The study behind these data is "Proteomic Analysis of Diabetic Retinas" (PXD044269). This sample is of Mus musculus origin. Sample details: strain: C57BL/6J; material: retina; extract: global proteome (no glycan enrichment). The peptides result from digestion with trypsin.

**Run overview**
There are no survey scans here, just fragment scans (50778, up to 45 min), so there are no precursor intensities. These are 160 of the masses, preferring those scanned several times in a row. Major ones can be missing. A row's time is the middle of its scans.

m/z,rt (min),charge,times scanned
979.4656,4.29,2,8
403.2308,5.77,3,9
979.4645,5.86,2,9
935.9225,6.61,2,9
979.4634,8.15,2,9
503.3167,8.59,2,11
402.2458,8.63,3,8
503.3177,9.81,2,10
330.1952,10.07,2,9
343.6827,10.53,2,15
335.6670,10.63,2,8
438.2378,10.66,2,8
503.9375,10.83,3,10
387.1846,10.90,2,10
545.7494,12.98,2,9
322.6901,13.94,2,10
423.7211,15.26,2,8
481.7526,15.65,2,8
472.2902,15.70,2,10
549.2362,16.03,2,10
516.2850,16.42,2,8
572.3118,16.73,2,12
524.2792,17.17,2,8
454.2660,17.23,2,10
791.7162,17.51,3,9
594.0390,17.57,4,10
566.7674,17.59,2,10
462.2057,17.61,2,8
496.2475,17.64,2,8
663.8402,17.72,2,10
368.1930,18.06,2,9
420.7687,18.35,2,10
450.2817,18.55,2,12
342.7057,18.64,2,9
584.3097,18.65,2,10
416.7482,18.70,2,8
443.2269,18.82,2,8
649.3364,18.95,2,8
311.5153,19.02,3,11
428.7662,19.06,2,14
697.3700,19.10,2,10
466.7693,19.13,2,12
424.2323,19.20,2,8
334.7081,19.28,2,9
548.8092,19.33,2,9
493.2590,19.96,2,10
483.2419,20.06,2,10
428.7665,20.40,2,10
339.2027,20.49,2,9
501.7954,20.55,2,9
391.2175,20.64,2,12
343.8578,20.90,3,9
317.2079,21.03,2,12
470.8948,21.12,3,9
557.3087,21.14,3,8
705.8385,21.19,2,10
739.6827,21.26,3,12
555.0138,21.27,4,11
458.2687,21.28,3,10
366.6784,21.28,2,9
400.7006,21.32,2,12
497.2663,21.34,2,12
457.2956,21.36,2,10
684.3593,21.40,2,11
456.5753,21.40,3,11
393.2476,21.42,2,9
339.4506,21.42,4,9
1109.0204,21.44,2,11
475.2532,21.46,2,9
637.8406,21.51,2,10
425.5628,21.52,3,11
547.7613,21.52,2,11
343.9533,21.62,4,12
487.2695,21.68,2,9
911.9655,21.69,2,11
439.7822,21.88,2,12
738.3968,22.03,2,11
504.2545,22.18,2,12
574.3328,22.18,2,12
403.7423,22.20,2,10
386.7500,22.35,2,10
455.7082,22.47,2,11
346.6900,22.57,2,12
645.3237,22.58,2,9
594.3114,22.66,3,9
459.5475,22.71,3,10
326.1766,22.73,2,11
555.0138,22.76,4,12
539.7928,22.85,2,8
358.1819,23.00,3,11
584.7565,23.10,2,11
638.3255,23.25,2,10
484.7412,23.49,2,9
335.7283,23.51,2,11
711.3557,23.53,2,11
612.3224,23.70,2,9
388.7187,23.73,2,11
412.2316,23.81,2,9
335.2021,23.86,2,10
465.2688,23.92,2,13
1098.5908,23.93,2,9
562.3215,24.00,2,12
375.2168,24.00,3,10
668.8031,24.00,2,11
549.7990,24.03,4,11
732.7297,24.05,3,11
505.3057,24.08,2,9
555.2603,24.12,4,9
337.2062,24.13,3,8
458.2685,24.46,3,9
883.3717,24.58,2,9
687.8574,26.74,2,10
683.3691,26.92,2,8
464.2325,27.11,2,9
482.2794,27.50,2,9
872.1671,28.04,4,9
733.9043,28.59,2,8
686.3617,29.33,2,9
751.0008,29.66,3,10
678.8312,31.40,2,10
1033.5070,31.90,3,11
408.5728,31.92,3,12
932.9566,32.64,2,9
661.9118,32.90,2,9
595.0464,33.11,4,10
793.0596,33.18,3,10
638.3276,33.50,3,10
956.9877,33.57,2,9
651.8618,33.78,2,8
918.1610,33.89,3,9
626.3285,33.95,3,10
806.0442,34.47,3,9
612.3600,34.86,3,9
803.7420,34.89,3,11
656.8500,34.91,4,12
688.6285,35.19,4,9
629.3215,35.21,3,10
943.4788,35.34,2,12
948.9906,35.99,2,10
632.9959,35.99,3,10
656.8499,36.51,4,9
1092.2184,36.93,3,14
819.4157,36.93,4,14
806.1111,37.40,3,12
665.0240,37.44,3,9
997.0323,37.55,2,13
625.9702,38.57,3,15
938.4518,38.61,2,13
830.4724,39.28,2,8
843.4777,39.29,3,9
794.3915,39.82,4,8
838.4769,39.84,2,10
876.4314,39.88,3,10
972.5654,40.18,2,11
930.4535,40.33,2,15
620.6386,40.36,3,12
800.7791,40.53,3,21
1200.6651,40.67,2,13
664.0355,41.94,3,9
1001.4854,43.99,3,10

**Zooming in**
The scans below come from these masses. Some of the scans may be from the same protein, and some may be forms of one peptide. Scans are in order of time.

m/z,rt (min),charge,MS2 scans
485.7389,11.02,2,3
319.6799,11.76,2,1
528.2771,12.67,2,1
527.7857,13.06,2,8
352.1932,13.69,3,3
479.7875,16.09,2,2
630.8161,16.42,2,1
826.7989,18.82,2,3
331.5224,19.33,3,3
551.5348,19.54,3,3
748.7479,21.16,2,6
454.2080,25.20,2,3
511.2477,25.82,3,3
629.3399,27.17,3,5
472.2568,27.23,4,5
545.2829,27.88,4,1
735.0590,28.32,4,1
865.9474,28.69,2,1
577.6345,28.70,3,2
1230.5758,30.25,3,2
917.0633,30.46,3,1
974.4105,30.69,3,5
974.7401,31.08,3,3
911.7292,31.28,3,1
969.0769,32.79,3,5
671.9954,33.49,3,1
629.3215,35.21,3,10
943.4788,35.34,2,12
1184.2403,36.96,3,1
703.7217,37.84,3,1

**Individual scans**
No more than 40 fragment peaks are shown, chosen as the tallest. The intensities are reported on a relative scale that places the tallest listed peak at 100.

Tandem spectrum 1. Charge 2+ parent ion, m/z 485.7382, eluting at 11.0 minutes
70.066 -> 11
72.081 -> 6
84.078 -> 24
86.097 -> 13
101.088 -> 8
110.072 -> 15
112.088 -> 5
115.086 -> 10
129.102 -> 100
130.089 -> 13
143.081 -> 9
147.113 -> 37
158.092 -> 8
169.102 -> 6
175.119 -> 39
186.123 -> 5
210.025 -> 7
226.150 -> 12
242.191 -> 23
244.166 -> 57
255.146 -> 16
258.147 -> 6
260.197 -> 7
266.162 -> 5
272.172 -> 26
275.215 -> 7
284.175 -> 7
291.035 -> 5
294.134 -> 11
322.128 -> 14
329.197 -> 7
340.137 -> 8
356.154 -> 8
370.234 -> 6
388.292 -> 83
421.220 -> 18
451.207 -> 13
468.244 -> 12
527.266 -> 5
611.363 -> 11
Top candidate: AAATEHSQR - 90%
From: 26S proteasome non-ATPase regulatory subunit 3 (Psmd3, P14685)
Annotated peaks:
mz,ion
175.119,y1
527.266,y4
143.081,b2
158.092,y1-NH3
115.086,a2
186.123,a3
110.072,immonium H
112.088,immonium R-NH3

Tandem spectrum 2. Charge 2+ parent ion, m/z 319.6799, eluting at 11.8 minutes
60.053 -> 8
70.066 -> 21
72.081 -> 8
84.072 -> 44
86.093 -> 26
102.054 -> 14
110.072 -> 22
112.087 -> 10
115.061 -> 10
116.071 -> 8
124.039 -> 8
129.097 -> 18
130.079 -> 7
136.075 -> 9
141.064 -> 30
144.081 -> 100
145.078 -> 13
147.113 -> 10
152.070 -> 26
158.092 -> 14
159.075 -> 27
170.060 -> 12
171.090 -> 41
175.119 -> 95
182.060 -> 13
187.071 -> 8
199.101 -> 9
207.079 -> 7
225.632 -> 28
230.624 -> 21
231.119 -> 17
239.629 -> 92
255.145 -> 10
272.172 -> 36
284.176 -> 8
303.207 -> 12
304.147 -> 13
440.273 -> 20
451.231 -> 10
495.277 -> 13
Top candidate: not identified

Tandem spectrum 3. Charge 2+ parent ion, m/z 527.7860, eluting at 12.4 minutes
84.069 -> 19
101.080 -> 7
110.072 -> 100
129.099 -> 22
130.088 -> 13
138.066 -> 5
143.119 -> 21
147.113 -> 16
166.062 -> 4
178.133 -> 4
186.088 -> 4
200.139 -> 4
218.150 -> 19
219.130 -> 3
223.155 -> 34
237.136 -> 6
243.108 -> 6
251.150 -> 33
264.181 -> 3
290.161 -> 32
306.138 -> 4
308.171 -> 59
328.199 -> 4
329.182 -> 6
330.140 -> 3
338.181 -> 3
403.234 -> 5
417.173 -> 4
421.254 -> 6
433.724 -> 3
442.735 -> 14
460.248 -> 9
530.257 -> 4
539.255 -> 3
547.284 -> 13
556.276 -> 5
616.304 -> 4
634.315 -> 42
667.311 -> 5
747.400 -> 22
Top candidate: AVHLSSGGQAK - 99%
From: Gamma-crystallin S (Crygs, O35486)
Annotated peaks:
mz,ion
147.113,y1
218.150,y2
403.234,y4
460.248,y5
547.284,y6
634.315,y7
747.400,y8
442.735,y9(2+)
308.171,b3
421.254,b4
130.088,y1-NH3
200.139,y2-H2O
328.199,y3-H2O
329.182,y3-NH3
530.257,y6-NH3
616.304,y7-H2O
433.724,y9-H2O(2+)
290.161,b3-H2O
143.119,a2
186.088,internal GQ
223.155,internal HL-CO
237.136,internal VH
243.108,internal GGQ
251.150,internal HL
330.140,internal SGGQ
338.181,internal HLS
110.072,immonium H

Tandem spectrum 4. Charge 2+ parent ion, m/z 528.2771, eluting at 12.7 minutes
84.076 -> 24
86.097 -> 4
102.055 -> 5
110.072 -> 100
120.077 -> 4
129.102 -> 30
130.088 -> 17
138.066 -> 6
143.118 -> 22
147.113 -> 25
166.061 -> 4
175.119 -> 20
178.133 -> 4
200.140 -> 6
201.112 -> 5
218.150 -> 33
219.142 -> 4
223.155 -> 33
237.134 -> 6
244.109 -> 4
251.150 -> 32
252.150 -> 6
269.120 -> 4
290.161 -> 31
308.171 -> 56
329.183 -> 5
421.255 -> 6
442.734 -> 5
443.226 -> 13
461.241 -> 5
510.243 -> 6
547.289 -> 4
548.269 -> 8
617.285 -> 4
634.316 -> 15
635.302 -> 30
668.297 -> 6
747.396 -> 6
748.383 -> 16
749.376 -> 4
Relative to scan 3, this peptide measures about 0.98 Da heavier. Recurring here: scan 3's b3, b4, y1 and y2. Moved by the same mass, divided by the ion's charge: scan 3's y6 to 548.269, y7 to 635.302, y8 to 748.383, y9(2+) to 443.226.
Top candidate: AVHLSSGGQ[Deamidated]AK - 95%
From: Gamma-crystallin S (Crygs, O35486)
Annotated peaks:
mz,ion
147.113,y1
218.150,y2
548.269,y6
635.302,y7
748.383,y8
443.226,y9(2+)
308.171,b3
421.255,b4
129.102,y1-H2O
130.088,y1-NH3
200.140,y2-H2O
329.183,y3-H2O
617.285,y7-H2O
290.161,b3-H2O
143.118,a2
223.155,internal HL-CO
237.134,internal VH
251.150,internal HL
86.097,immonium L/I
110.072,immonium H

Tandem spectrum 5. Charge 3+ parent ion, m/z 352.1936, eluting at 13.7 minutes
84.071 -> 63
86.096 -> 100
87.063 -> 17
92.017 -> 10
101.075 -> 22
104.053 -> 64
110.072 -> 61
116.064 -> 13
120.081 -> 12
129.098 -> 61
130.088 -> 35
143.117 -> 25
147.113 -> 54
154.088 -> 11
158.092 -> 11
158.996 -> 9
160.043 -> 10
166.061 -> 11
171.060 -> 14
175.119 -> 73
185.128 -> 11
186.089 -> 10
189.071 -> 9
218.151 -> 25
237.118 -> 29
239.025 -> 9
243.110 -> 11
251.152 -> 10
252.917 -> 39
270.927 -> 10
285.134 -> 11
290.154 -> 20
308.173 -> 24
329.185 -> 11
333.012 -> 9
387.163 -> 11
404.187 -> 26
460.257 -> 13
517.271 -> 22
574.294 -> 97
The same neutral mass as scan 3, at another charge. Shared peaks include scan 3's b3, y1, y2 and y5.
Top candidate: AVHLSSGGQAK - 90%
From: Gamma-crystallin S (Crygs, O35486)
Annotated peaks:
mz,ion
147.113,y1
218.151,y2
460.257,y5
308.173,b3
130.088,y1-NH3
329.185,y3-NH3
143.117,a2
243.110,internal GGQ
86.096,immonium L/I
110.072,immonium H

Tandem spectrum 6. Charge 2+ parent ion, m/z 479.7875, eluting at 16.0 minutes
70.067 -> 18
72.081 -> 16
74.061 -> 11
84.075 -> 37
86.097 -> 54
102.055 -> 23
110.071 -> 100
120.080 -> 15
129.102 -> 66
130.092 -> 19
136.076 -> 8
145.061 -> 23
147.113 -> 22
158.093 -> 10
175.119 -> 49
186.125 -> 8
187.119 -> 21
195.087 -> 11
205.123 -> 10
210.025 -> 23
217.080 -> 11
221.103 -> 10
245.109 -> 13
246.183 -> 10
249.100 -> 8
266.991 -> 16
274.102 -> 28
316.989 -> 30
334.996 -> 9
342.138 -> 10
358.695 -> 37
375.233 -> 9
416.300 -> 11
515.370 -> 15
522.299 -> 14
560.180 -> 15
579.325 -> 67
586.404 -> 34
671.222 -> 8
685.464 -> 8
Top candidate: SGEVAVLKR - 99%
From: ADP-ribose glycohydrolase OARD1 (Oard1, Q8R5F3)
Annotated peaks:
mz,ion
175.119,y1
416.300,y3
515.370,y4
586.404,y5
685.464,y6
145.061,b2
274.102,b3
158.093,y1-NH3
72.081,immonium V
86.097,immonium L/I
102.055,immonium E

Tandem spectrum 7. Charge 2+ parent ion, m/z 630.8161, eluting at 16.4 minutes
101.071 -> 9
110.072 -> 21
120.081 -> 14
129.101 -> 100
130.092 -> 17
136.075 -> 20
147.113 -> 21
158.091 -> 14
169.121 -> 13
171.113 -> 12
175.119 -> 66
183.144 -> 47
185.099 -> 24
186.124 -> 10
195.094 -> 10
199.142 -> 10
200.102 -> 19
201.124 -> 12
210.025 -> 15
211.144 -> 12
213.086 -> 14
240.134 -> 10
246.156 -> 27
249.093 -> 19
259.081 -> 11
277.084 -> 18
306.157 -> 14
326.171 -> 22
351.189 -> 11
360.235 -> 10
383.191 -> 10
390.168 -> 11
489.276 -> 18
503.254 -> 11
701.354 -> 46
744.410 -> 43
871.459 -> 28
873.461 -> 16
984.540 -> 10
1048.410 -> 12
Top candidate: M[Oxidation]EIGLPDEKGR - 99%
From: Vesicle-fusing ATPase (Nsf, P46460)
Annotated peaks:
mz,ion
175.119,y1
360.235,y3
489.276,y4
701.354,y6
871.459,y8
984.540,y9
277.084,b2
390.168,b3
158.091,y1-NH3
213.086,b2-CH4SO
326.171,b3-CH4SO
383.191,b4-CH4SO

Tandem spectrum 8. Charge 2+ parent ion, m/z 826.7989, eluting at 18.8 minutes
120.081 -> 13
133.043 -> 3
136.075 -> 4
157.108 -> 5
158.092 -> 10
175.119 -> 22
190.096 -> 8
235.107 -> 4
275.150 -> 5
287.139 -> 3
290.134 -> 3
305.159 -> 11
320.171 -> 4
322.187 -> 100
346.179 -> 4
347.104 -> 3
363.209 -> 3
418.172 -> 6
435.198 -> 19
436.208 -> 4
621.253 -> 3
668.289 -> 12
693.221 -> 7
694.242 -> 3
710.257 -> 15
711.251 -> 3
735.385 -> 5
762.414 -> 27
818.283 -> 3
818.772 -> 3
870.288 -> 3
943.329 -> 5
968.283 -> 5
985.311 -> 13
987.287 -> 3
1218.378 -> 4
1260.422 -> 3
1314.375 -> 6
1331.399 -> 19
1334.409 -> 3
Top candidate: RYDC[Carbamidomethyl]DC[Carbamidomethyl]DC[Carbamidomethyl]ADFR - 99%
From: Gamma-crystallin S (Crygs, O35486)
Annotated peaks:
mz,ion
175.119,y1
322.187,y2
668.289,y5
943.329,y7
1218.378,y9
320.171,b2
435.198,b3
710.257,b5
870.288,b6
985.311,b7
1331.399,b10
157.108,y1-H2O
158.092,y1-NH3
305.159,y2-NH3
418.172,b3-NH3
693.221,b5-NH3
968.283,b7-NH3
1314.375,b10-NH3
818.283,p-NH3(2+)
347.104,internal DC[Carbamidomethyl]A
120.081,immonium F
133.043,immonium C(cam)
136.075,immonium Y

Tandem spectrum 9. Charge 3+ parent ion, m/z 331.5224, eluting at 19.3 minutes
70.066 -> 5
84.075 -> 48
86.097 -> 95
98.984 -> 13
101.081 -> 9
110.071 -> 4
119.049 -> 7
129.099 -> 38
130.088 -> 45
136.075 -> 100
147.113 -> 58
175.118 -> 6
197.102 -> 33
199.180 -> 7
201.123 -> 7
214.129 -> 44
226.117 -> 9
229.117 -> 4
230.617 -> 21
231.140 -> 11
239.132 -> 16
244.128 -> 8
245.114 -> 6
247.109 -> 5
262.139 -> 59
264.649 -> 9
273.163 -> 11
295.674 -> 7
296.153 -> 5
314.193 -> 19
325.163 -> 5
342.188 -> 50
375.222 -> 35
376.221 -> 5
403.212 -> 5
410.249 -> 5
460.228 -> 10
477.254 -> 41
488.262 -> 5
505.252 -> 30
Top candidate: GRQYLLDK - 99%
From: Gamma-crystallin S (Crygs, O35486)
Annotated peaks:
mz,ion
147.113,y1
262.139,y2
375.222,y3
214.129,b2
342.188,b3
505.252,b4
130.088,y1-NH3
244.128,y2-H2O
245.114,y2-NH3
197.102,b2-NH3
325.163,b3-NH3
314.193,a3
477.254,a4
201.123,internal LD-CO
229.117,internal LD
86.097,immonium L/I
136.075,immonium Y

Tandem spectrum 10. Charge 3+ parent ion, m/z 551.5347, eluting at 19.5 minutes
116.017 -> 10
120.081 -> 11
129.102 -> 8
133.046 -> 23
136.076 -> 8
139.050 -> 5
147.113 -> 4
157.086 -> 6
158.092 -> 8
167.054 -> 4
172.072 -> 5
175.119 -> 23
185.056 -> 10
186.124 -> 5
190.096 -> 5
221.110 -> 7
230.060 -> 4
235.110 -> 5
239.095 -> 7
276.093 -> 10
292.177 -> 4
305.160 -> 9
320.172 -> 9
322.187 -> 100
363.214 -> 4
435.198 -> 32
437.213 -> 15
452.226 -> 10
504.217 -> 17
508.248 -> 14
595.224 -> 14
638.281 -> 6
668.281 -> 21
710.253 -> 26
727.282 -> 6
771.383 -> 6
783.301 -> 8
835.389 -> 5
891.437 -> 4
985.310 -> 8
The same neutral mass as scan 8, in a different charge state. Shared peaks include scan 8's b2, b3, b5, b7, y1, y2 and y5.
Top candidate: RYDC[Carbamidomethyl]DC[Carbamidomethyl]DC[Carbamidomethyl]ADFR - 99%
From: Gamma-crystallin S (Crygs, O35486)
Annotated peaks:
mz,ion
175.119,y1
322.187,y2
437.213,y3
508.248,y4
668.281,y5
783.301,y6
320.172,b2
435.198,b3
595.224,b4
710.253,b5
985.310,b7
158.092,y1-NH3
305.160,y2-NH3
292.177,a2
120.081,immonium F
136.076,immonium Y

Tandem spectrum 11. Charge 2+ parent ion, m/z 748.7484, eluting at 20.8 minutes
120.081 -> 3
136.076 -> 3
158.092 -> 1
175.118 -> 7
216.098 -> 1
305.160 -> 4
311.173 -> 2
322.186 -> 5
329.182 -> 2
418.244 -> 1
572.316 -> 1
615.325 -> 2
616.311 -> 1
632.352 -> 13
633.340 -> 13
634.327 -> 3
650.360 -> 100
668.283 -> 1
Compared with scan 10, this peptide measures about 156.10 Da lighter. The peaks in common include that scan's y1, y2 and y5.
Top candidate: YDC[Carbamidomethyl]DC[Carbamidomethyl]DC[Carbamidomethyl]ADFR - 90%
From: Gamma-crystallin S (Crygs, O35486)
Annotated peaks:
mz,ion
175.118,y1
322.186,y2
668.283,y5
158.092,y1-NH3
305.160,y2-NH3
120.081,immonium F
136.076,immonium Y

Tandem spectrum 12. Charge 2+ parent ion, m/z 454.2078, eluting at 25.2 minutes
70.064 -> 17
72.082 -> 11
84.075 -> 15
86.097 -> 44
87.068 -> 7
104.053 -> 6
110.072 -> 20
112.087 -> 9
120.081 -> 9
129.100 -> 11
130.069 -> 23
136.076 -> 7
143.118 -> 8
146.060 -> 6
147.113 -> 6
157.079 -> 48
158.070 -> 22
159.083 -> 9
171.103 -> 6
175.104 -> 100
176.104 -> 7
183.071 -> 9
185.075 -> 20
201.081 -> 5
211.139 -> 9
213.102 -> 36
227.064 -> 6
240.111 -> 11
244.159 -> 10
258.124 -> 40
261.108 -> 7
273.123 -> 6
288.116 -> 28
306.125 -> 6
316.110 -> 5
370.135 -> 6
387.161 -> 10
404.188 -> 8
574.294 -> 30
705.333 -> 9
Top candidate: WM[Oxidation]GLNDR - 85%
From: Gamma-crystallin S (Crygs, O35486)
Annotated peaks:
mz,ion
404.188,y3
574.294,y5
273.123,y2-NH3
387.161,y3-NH3
316.110,b2-H2O
306.125,a2
86.097,immonium L/I
104.053,immonium M
112.087,immonium R-NH3

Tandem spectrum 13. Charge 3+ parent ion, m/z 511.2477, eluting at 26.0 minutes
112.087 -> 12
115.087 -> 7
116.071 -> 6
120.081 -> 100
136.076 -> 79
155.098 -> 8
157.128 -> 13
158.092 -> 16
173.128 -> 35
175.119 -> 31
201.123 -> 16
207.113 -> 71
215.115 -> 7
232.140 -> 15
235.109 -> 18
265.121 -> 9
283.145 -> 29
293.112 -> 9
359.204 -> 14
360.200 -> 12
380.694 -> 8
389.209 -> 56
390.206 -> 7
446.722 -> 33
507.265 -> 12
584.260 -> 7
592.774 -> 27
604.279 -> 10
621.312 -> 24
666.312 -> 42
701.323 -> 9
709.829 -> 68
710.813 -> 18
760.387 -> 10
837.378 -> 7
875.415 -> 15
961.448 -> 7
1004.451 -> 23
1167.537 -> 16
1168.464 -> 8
Top candidate: ISFYEDRNFQGR - 99%
From: Gamma-crystallin S (Crygs, O35486)
Annotated peaks:
mz,ion
175.119,y1
232.140,y2
360.200,y3
507.265,y4
621.312,y5
389.209,y6(2+)
446.722,y7(2+)
592.774,y9(2+)
666.312,y10(2+)
709.829,y11(2+)
201.123,b2
158.092,y1-NH3
215.115,y2-NH3
604.279,y5-NH3
760.387,y6-NH3
380.694,y6-NH3(2+)
875.415,y7-NH3
1004.451,y8-NH3
1167.537,y9-NH3
584.260,y9-NH3(2+)
701.323,y11-NH3(2+)
173.128,a2
207.113,internal SF-CO
235.109,internal SF
265.121,internal YE-CO
293.112,internal YE
112.087,immonium R-NH3
120.081,immonium F
136.076,immonium Y

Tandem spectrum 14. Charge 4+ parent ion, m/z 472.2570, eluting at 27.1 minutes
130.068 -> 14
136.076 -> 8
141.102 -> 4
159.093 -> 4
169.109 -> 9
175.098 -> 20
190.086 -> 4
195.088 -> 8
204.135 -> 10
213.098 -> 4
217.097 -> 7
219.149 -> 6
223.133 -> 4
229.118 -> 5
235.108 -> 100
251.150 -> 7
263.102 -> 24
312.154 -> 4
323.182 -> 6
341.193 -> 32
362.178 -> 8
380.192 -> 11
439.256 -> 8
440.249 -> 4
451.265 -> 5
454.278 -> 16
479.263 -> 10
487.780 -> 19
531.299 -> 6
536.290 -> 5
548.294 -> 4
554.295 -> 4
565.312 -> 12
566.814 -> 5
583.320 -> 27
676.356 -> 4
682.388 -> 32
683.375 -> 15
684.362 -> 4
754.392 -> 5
Top candidate: KPVDWGAASPAIQSFRR - 90%
From: Gamma-crystallin S (Crygs, O35486)
Annotated peaks:
mz,ion
565.312,y4
439.256,y7(2+)
487.780,y8(2+)
531.299,y9(2+)
566.814,y10(2+)
554.295,y15(3+)
440.249,b4
754.392,b7
548.294,y4-NH3
676.356,y5-NH3
479.263,y8-NH3(2+)
159.093,immonium W

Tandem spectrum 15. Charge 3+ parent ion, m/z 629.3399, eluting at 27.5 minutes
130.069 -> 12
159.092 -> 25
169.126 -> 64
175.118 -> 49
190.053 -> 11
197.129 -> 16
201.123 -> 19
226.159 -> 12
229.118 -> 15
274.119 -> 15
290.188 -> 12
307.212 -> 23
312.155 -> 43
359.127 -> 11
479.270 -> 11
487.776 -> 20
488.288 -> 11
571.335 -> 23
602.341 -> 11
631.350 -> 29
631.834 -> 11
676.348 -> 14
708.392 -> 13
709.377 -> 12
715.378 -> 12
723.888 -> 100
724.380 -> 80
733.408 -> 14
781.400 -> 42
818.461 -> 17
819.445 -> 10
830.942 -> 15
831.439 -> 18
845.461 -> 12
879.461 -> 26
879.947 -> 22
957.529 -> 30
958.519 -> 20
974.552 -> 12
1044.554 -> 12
Top candidate: KPVDWGAASPAIQSFRR - 90%
From: Gamma-crystallin S (Crygs, O35486)
Annotated peaks:
mz,ion
175.118,y1
974.552,y8
487.776,y8(2+)
602.341,y11(2+)
723.888,y13(2+)
781.400,y14(2+)
830.942,y15(2+)
879.461,y16(2+)
226.159,b2
676.348,y5-NH3
957.529,y8-NH3
479.270,y8-NH3(2+)
1044.554,y9-NH3
715.378,y13-NH3(2+)
307.212,b3-H2O
197.129,internal PV
312.155,internal PVD
159.092,immonium W
831.439,y15(2+)+i

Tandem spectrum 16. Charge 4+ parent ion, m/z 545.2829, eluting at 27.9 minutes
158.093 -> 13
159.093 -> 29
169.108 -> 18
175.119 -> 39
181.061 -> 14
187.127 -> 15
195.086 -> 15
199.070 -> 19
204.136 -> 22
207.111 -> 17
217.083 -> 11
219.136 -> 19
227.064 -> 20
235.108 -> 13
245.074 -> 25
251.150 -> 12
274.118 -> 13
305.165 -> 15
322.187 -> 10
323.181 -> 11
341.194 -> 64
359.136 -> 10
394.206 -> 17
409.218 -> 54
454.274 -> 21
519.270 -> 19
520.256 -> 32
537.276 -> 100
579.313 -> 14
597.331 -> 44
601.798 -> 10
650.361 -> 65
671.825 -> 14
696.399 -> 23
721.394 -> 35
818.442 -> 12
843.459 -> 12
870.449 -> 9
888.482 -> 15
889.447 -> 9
Top candidate: EYRKPVDWGAASPAIQSFR - 90%
From: Gamma-crystallin S (Crygs, O35486)
Annotated peaks:
mz,ion
175.119,y1
322.187,y2
409.218,y3
537.276,y4
650.361,y5
721.394,y6
818.442,y7
601.798,b10(2+)
158.093,y1-NH3
305.165,y2-NH3
519.270,y4-H2O
520.256,y4-NH3
870.449,b7-H2O
671.825,b12-H2O(2+)
207.111,internal SF-CO
235.108,internal SF
359.136,internal DWG
159.093,immonium W

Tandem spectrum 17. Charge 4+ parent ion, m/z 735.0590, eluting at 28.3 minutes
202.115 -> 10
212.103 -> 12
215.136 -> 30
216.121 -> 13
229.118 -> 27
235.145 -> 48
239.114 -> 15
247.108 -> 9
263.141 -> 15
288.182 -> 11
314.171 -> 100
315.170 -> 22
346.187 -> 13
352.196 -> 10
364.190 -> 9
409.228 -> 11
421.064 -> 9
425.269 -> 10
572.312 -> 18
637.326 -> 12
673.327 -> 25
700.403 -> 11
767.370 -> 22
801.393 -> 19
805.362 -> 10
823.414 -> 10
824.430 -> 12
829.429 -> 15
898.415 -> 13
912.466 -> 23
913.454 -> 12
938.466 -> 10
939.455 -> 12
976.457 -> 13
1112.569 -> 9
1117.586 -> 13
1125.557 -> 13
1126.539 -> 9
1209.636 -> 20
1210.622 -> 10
Top candidate: GDFNGQM[Oxidation]YETTEDC[Carbamidomethyl]PSIM[Oxidation]EQFHLR - 60%
From: Gamma-crystallin S (Crygs, O35486), if the peptide is right
Annotated peaks:
mz,ion
425.269,y3
700.403,y5
829.429,y6
976.457,y7
637.326,y10(2+)

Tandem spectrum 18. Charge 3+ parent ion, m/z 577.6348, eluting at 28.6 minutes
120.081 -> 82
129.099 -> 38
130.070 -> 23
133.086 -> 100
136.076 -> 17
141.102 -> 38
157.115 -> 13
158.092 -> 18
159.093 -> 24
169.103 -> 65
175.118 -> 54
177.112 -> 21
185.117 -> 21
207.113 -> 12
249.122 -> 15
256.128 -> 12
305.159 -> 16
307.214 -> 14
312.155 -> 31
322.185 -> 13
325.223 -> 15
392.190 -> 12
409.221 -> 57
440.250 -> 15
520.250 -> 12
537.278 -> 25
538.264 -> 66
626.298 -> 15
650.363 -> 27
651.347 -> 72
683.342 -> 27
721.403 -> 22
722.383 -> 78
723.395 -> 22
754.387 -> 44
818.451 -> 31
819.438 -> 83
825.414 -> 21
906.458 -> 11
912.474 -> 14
Against scan 16, this peptide measures about 447.22 Da lighter. Shared peaks include scan 16's y1, y2 and y3.
Top candidate: KPVDWGAASPAIQ[Deamidated]SFR - 95%
From: Gamma-crystallin S (Crygs, O35486)
Annotated peaks:
mz,ion
175.118,y1
322.185,y2
409.221,y3
538.264,y4
651.347,y5
722.383,y6
819.438,y7
906.458,y8
325.223,b3
440.250,b4
683.342,b6
754.387,b7
825.414,b8
912.474,b9
158.092,y1-NH3
305.159,y2-NH3
392.190,y3-NH3
520.250,y4-H2O
307.214,b3-H2O
256.128,internal ASP
312.155,internal PVD
120.081,immonium F
159.093,immonium W

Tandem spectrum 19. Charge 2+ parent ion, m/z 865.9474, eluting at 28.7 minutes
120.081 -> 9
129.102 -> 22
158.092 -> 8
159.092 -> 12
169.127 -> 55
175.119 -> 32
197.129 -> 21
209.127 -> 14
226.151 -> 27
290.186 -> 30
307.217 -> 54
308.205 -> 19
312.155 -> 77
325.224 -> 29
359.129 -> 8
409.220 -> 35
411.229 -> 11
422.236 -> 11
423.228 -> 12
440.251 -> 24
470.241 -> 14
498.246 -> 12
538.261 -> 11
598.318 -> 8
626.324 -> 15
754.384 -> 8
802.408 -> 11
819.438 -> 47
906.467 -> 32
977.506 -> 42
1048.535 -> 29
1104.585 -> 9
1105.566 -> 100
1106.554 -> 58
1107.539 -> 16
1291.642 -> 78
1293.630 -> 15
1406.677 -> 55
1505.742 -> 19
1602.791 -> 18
The same neutral mass as scan 18, at another charge and at about the same time. Shared peaks include that scan's b3, b4, b7, y1, y3, y4, y7 and y8.
Top candidate: KPVDWGAASPAIQ[Deamidated]SFR - 99%
From: Gamma-crystallin S (Crygs, O35486)
Annotated peaks:
mz,ion
175.119,y1
409.220,y3
538.261,y4
819.438,y7
906.467,y8
977.506,y9
1048.535,y10
1105.566,y11
1291.642,y12
1406.677,y13
1505.742,y14
1602.791,y15
325.224,b3
440.251,b4
626.324,b5
754.384,b7
158.092,y1-NH3
802.408,y7-NH3
209.127,b2-NH3
307.217,b3-H2O
422.236,b4-H2O
423.228,b4-NH3
197.129,internal PV
312.155,internal PVD
120.081,immonium F
159.092,immonium W

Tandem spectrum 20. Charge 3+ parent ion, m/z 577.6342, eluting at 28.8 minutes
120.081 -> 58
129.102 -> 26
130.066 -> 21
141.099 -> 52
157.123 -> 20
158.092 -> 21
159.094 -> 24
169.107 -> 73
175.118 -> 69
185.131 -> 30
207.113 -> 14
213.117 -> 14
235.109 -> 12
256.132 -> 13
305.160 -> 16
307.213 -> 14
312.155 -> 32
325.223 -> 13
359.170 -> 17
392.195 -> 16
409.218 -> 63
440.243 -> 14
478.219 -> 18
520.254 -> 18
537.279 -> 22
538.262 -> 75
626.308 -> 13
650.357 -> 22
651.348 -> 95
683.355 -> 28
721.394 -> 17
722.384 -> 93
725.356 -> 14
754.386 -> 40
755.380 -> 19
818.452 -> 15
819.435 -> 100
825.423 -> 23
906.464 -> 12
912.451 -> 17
Same neutral mass as scan 19, in a different charge state and at about the same time. The peaks in common include that scan's b3, b7, y1, y3, y4, y7 and y8.
Top candidate: KPVDWGAASPAIQ[Deamidated]SFR - 98%
From: Gamma-crystallin S (Crygs, O35486)
Annotated peaks:
mz,ion
175.118,y1
409.218,y3
538.262,y4
651.348,y5
722.384,y6
819.435,y7
906.464,y8
325.223,b3
683.355,b6
754.386,b7
825.423,b8
912.451,b9
158.092,y1-NH3
305.160,y2-NH3
392.195,y3-NH3
520.254,y4-H2O
307.213,b3-H2O
207.113,internal SF-CO
235.109,internal SF
312.155,internal PVD
120.081,immonium F
159.094,immonium W

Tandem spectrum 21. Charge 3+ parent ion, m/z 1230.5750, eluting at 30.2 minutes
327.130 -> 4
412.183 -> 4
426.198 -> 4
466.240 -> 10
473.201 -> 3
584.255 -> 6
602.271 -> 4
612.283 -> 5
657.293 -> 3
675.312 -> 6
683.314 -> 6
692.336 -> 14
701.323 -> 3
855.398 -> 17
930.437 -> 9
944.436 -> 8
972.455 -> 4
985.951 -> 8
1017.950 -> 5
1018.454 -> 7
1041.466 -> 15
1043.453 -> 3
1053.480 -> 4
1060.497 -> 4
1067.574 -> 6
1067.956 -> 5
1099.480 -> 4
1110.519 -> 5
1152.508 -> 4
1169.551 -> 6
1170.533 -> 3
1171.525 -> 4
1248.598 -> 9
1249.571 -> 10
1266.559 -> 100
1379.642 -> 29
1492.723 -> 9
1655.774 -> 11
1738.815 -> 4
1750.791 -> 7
Top candidate: VEGGTWAVYERPNFSGHM[Oxidation]YILPQGEYPEYQR - 90%
From: Gamma-crystallin S (Crygs, O35486)
Annotated peaks:
mz,ion
466.240,y3
692.336,y5
855.398,y6
1041.466,y8
1266.559,y10
1379.642,y11
1492.723,y12
1655.774,y13
701.323,b7
1248.598,b11
1750.791,b16
944.436,b17(2+)
1017.950,b18(2+)
1099.480,b19(2+)
675.312,y5-NH3
1152.508,y9-NH3
1249.571,y10-NH3
426.198,b5-H2O
612.283,b6-H2O
683.314,b7-H2O
412.183,internal PQGE
1018.454,b18(2+)+i

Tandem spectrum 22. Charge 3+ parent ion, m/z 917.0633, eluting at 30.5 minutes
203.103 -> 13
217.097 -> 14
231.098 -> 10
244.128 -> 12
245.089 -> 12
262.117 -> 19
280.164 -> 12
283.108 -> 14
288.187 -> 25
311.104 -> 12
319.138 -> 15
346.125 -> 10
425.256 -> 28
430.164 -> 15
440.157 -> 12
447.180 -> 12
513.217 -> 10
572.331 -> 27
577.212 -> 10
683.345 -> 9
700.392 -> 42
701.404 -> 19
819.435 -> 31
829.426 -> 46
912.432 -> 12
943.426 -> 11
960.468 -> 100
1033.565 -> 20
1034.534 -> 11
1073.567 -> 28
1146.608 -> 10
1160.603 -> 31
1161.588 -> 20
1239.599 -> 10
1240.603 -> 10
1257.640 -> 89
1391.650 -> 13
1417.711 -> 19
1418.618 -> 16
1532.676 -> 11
Top candidate: FNGQM[Oxidation]YETTEDC[Carbamidomethyl]PSIMEQFHLR - 99%
From: Gamma-crystallin S (Crygs, O35486)
Annotated peaks:
mz,ion
425.256,y3
572.331,y4
700.392,y5
829.426,y6
960.468,y7
1073.567,y8
1160.603,y9
1257.640,y10
1532.676,y12
262.117,b2
319.138,b3
1240.603,y10-NH3
245.089,b2-NH3
430.164,b4-NH3
577.212,b5-NH3
203.103,internal TT
231.098,internal ET
283.108,internal M[Oxidation]Y-CO
311.104,internal M[Oxidation]Y
346.125,internal TED

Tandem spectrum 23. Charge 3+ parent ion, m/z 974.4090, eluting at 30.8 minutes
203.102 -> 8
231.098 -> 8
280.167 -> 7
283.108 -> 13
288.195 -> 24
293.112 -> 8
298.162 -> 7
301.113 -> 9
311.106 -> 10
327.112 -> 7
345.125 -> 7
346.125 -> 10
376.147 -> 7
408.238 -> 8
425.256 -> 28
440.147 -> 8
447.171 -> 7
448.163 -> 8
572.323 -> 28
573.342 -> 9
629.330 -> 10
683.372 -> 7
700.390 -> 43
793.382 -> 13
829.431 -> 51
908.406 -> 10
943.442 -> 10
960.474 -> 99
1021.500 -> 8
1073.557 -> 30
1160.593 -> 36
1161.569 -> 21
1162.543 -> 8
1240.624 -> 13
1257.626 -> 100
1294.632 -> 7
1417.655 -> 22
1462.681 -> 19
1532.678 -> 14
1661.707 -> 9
Relative to scan 22, this peptide measures about 172.04 Da heavier. Recurring here: that scan's y4, y5, y6, y7, y8, y9, y10 and y12.
Top candidate: GDFNGQM[Oxidation]YETTEDC[Carbamidomethyl]PSIMEQFHLR - 90%
From: Gamma-crystallin S (Crygs, O35486)
Annotated peaks:
mz,ion
425.256,y3
572.323,y4
700.390,y5
829.431,y6
960.474,y7
1073.557,y8
1160.593,y9
1257.626,y10
629.330,y10(2+)
1417.655,y11
1532.678,y12
408.238,y3-NH3
683.372,y5-NH3
943.442,y7-NH3
1240.624,y10-NH3
203.102,internal TT
231.098,internal ET
293.112,internal YE
311.106,internal M[Oxidation]Y
327.112,internal C[Carbamidomethyl]PS-H2O
345.125,internal C[Carbamidomethyl]PS
346.125,internal TED
440.147,internal M[Oxidation]YE
447.171,internal TTED

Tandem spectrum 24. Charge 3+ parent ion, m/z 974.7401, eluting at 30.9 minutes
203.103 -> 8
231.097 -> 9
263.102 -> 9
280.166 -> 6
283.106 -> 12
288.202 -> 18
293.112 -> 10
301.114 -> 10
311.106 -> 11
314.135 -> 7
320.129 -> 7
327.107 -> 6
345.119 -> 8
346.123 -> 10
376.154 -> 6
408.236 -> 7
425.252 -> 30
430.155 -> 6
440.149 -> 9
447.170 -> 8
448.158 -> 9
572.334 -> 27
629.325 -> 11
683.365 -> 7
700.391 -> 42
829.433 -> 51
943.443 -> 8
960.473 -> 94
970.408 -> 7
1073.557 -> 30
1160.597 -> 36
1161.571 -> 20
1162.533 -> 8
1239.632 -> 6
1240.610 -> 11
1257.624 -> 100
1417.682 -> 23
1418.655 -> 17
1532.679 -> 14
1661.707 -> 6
Compared with scan 23, the neutral mass is about 0.99 Da heavier. Recurring here: that scan's y6, y7, y8, y9, y10, y10(2+), y11 and y12.
Top candidate: GDFN[Deamidated]GQM[Oxidation]YETTEDC[Carbamidomethyl]PSIMEQFHLR - 65%; GDFNGQ[Deamidated]M[Oxidation]YETTEDC[Carbamidomethyl]PSIMEQFHLR - 10%
Too few site-determining ions to place the modification firmly.
From: Gamma-crystallin S (Crygs, O35486), if the peptide is right
Annotated peaks, taking the likeliest candidate:
mz,ion
288.202,y2
572.334,y4
700.391,y5
829.433,y6
960.473,y7
1073.557,y8
1160.597,y9
1257.624,y10
629.325,y10(2+)
1417.682,y11
1532.679,y12
320.129,b3
408.236,y3-NH3
683.365,y5-NH3
943.443,y7-NH3
1239.632,y10-H2O
1240.610,y10-NH3
203.103,internal TT
231.097,internal ET
263.102,internal DF
293.112,internal YE
301.114,internal N[Deamidated]GQ
311.106,internal M[Oxidation]Y
346.123,internal TED
440.149,internal M[Oxidation]YE
447.170,internal TTED

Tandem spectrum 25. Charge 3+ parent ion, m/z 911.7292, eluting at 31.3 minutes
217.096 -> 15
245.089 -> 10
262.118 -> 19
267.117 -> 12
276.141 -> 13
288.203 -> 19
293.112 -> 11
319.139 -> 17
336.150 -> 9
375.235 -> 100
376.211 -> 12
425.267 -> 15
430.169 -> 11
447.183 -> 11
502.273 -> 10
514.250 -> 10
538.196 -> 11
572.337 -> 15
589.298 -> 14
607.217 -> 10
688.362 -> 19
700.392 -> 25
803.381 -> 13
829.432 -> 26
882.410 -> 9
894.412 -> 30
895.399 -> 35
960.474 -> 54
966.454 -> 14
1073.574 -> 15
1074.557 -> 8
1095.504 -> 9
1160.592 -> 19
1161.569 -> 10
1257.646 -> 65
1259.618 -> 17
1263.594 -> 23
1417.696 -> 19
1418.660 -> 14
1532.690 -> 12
Relative to scan 22, this peptide measures about 16.00 Da lighter. Recurring here: scan 22's y4, y5, y6, y7, y8, y9, y10 and y12.
Top candidate: FNGQMYETTEDC[Carbamidomethyl]PSIMEQFHLR - 99%
From: Gamma-crystallin S (Crygs, O35486)
Annotated peaks:
mz,ion
288.203,y2
425.267,y3
572.337,y4
700.392,y5
829.432,y6
960.474,y7
1073.574,y8
1160.592,y9
1257.646,y10
1417.696,y11
1532.690,y12
262.118,b2
319.139,b3
245.089,b2-NH3
430.169,b4-NH3
293.112,internal YE

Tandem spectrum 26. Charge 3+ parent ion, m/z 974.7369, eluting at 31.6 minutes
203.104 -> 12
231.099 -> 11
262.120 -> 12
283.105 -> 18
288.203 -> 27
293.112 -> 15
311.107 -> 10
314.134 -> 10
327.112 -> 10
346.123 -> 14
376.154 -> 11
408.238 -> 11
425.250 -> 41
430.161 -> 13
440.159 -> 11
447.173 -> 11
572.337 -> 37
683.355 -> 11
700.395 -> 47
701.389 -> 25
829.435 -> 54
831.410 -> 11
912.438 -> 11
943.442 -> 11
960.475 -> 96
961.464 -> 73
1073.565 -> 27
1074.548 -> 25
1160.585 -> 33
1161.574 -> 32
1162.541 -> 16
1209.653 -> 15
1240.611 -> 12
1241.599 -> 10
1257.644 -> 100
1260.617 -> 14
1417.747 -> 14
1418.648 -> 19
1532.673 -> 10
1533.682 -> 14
Compared with scan 23, this peptide measures about 0.98 Da heavier. Recurring here: scan 23's y4, y5, y6, y7, y8, y9, y10 and y12.
Top candidate: GDFN[Deamidated]GQM[Oxidation]YETTEDC[Carbamidomethyl]PSIMEQFHLR - 70%; GDFNGQ[Deamidated]M[Oxidation]YETTEDC[Carbamidomethyl]PSIMEQFHLR - 10%
Too few site-determining ions to place the modification firmly.
From: Gamma-crystallin S (Crygs, O35486), if the peptide is right
Annotated peaks, taking the likeliest candidate:
mz,ion
288.203,y2
572.337,y4
700.395,y5
829.435,y6
960.475,y7
1073.565,y8
1160.585,y9
1257.644,y10
1532.673,y12
408.238,y3-NH3
683.355,y5-NH3
943.442,y7-NH3
1240.611,y10-NH3
203.104,internal TT
231.099,internal ET
293.112,internal YE
311.107,internal M[Oxidation]Y
346.123,internal TED
447.173,internal TTED
1533.682,y12+i

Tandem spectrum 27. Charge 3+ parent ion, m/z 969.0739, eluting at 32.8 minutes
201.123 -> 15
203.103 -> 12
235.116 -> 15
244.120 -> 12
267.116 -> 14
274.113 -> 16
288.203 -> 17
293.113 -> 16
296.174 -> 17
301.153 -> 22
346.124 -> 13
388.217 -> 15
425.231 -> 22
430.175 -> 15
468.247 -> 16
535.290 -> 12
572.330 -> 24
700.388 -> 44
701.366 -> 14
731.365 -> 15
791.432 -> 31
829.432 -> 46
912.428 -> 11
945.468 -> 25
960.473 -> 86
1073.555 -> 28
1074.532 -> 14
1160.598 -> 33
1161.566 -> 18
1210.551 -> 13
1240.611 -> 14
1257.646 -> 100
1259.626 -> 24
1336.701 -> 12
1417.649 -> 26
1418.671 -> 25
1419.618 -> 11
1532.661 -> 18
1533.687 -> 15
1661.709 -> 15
Relative to scan 23, the neutral mass is about 16.01 Da lighter. Recurring here: scan 23's y4, y5, y6, y7, y8, y9 and y10.
Top candidate: GDFNGQMYETTEDC[Carbamidomethyl]PSIMEQFHLR - 90%
From: Gamma-crystallin S (Crygs, O35486)
Annotated peaks:
mz,ion
288.203,y2
572.330,y4
700.388,y5
829.432,y6
960.473,y7
1073.555,y8
1160.598,y9
1257.646,y10
1240.611,y10-NH3
201.123,internal SI
203.103,internal TT
293.113,internal YE
346.124,internal TED

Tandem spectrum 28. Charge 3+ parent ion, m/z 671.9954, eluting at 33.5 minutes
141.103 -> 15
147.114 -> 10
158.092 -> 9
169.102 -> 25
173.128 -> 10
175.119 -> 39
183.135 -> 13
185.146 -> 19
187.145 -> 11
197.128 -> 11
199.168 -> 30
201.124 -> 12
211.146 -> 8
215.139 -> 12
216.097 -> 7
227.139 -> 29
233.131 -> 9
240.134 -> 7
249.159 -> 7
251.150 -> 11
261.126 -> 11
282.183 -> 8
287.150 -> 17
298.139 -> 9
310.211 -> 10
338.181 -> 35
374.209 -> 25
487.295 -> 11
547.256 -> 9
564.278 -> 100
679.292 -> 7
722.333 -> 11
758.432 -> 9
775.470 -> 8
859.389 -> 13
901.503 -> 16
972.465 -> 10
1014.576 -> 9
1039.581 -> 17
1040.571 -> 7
Top candidate: LLM[Oxidation]LIEMSLQM[Oxidation]DPEYR - 60%; LLM[Oxidation]LIEM[Oxidation]SLQMDPEYR - 30%
Too few site-determining ions to place the modification firmly.
From: Vesicle-fusing ATPase (Nsf, P46460)
Annotated peaks, taking the likeliest candidate:
mz,ion
175.119,y1
338.181,y2
564.278,y4
374.209,b3
487.295,b4
158.092,y1-NH3
547.256,y4-NH3
310.211,b3-CH4SO

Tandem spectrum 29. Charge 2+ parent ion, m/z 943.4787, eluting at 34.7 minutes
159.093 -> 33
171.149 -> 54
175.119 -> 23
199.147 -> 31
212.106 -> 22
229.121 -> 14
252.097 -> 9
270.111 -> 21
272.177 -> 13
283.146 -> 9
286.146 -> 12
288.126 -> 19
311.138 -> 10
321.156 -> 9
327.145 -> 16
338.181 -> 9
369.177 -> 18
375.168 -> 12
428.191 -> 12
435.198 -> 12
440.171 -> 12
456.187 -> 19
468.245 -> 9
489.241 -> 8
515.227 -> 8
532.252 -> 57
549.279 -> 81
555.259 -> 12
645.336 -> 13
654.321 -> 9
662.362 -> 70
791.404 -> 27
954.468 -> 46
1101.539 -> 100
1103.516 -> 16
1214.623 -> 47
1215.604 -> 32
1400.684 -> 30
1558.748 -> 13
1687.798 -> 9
Top candidate: VVEGTWIFYELPNYR - 99%
From: Gamma-crystallin S (Crygs, O35486)
Annotated peaks:
mz,ion
175.119,y1
338.181,y2
549.279,y4
662.362,y5
791.404,y6
954.468,y7
1101.539,y8
1214.623,y9
1400.684,y10
1687.798,y13
199.147,b2
321.156,y2-NH3
435.198,y3-NH3
532.252,y4-NH3
645.336,y5-NH3
468.245,b5-H2O
654.321,b6-H2O
171.149,a2
283.146,internal FY-CO
311.138,internal FY
375.168,internal PNY
159.093,immonium W

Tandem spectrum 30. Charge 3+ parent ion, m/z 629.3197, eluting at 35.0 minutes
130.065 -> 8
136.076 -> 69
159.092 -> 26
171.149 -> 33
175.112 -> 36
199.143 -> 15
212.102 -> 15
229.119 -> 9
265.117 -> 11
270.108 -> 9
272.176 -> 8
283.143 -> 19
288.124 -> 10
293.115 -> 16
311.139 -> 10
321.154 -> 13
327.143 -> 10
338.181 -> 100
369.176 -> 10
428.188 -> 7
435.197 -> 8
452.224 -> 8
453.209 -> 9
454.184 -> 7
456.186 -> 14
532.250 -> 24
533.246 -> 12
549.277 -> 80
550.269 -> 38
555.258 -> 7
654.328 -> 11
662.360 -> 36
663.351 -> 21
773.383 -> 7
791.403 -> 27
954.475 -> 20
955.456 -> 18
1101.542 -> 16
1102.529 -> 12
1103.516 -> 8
Same neutral mass as scan 29, at another charge and at about the same time. The peaks in common include that scan's b2, y2, y4, y5, y6, y7 and y8.
Top candidate: VVEGTWIFYELPNYR - 99%
From: Gamma-crystallin S (Crygs, O35486)
Annotated peaks:
mz,ion
338.181,y2
452.224,y3
549.277,y4
662.360,y5
791.403,y6
954.475,y7
1101.542,y8
199.143,b2
321.154,y2-NH3
435.197,y3-NH3
532.250,y4-NH3
654.328,b6-H2O
171.149,a2
212.102,internal PN
229.119,internal VE
283.143,internal FY-CO
311.139,internal FY
136.076,immonium Y
159.092,immonium W

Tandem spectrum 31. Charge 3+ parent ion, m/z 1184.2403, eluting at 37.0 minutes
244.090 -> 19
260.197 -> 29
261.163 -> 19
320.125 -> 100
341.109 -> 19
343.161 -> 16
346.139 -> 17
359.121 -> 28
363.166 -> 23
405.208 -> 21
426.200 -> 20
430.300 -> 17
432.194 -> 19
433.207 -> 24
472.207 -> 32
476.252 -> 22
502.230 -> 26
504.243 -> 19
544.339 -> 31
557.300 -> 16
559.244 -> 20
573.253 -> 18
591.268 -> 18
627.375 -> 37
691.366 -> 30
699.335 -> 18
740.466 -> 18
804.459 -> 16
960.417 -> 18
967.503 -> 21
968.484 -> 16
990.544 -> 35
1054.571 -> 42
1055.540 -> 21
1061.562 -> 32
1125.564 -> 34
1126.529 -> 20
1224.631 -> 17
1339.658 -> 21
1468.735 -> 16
Top candidate: GDFLASLENDIKPAFGTNQEDYASYIM[Oxidation]NGIIK - 90%
From: Vesicle-fusing ATPase (Nsf, P46460)
Annotated peaks:
mz,ion
260.197,y2
430.300,y4
544.339,y5
691.366,y6
804.459,y7
1054.571,y9
320.125,b3
433.207,b4
504.243,b5
591.268,b6
627.375,y6-CH4SO
740.466,y7-CH4SO
573.253,b6-H2O
343.161,internal NDI

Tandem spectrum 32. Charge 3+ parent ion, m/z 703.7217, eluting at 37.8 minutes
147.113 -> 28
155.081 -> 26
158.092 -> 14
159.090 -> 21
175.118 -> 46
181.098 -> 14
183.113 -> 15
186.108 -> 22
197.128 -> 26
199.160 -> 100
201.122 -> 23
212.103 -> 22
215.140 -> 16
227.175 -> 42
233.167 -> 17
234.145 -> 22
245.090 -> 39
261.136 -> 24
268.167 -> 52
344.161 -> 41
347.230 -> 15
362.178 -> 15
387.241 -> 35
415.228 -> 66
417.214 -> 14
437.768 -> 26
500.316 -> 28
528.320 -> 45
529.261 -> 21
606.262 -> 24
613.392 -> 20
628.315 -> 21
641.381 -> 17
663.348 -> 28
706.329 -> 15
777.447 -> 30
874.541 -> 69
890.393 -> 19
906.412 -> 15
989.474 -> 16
Top candidate: M[Oxidation]LTPM[Oxidation]VAGGVVFPGLFLLSK - 90%
From: Ceramide synthase (Tlcd3b, Q7TNV1)
Annotated peaks:
mz,ion
147.113,y1
234.145,y2
347.230,y3
874.541,y8
437.768,y8(2+)
362.178,b3
606.262,b5
989.474,b10
197.128,b2-CH4SO
344.161,b3-H2O
268.167,internal PGL
528.320,internal PGLFL

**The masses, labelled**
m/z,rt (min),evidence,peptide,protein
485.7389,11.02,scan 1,AAATEHSQR,Psmd3
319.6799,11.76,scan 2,no label,-
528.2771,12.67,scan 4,AVHLSSGGQ[Deamidated]AK,Crygs
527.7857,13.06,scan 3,AVHLSSGGQAK,Crygs
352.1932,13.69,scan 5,AVHLSSGGQAK,Crygs
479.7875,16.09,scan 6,SGEVAVLKR,Oard1
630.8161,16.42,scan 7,M[Oxidation]EIGLPDEKGR,Nsf
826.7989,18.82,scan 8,RYDC[Carbamidomethyl]DC[Carbamidomethyl]DC[Carbamidomethyl]ADFR,Crygs
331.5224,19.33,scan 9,GRQYLLDK,Crygs
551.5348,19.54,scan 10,RYDC[Carbamidomethyl]DC[Carbamidomethyl]DC[Carbamidomethyl]ADFR,Crygs
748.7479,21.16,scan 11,YDC[Carbamidomethyl]DC[Carbamidomethyl]DC[Carbamidomethyl]ADFR,Crygs
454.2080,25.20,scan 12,WM[Oxidation]GLNDR,Crygs
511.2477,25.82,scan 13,ISFYEDRNFQGR,Crygs
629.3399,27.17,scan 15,KPVDWGAASPAIQSFRR,Crygs
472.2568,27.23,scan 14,KPVDWGAASPAIQSFRR,Crygs
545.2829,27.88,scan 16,EYRKPVDWGAASPAIQSFR,Crygs
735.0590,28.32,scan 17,GDFNGQM[Oxidation]YETTEDC[Carbamidomethyl]PSIM[Oxidation]EQFHLR (uncertain),"Crygs, if the peptide is right"
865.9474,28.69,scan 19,KPVDWGAASPAIQ[Deamidated]SFR,Crygs
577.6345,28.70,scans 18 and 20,KPVDWGAASPAIQ[Deamidated]SFR,Crygs
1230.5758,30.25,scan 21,VEGGTWAVYERPNFSGHM[Oxidation]YILPQGEYPEYQR,Crygs
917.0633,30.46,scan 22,FNGQM[Oxidation]YETTEDC[Carbamidomethyl]PSIMEQFHLR,Crygs
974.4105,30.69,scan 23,GDFNGQM[Oxidation]YETTEDC[Carbamidomethyl]PSIMEQFHLR,Crygs
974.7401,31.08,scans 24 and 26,GDFN[Deamidated]GQM[Oxidation]YETTEDC[Carbamidomethyl]PSIMEQFHLR (uncertain),"Crygs, if the peptide is right"
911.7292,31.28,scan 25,FNGQMYETTEDC[Carbamidomethyl]PSIMEQFHLR,Crygs
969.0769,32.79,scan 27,GDFNGQMYETTEDC[Carbamidomethyl]PSIMEQFHLR,Crygs
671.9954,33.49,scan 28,LLM[Oxidation]LIEMSLQM[Oxidation]DPEYR (site uncertain),Nsf
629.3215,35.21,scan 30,VVEGTWIFYELPNYR,Crygs
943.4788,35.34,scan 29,VVEGTWIFYELPNYR,Crygs
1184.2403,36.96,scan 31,GDFLASLENDIKPAFGTNQEDYASYIM[Oxidation]NGIIK,Nsf
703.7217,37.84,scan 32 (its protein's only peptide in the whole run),M[Oxidation]LTPM[Oxidation]VAGGVVFPGLFLLSK,Tlcd3b (rests on one peptide)

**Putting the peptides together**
- Scans 3, 4, 5, 8, 9, 10, 11, 12, 13, 14, 15, 16, 18, 19, 20, 21, 22, 23, 25, 27, 29 and 30: 13 peptides of Gamma-crystallin S (Crygs, O35486). These scans cover residues 8-31, 42-79, 85-95, 102-125, 132-154 and 156-175 of its 178 residues. Scans 17, 24 and 26 may belong here too.
- Scans 7, 28 and 31: 3 peptides of Vesicle-fusing ATPase (Nsf, P46460). These scans cover residues 393-403, 478-509 and 710-725 of its 744 residues.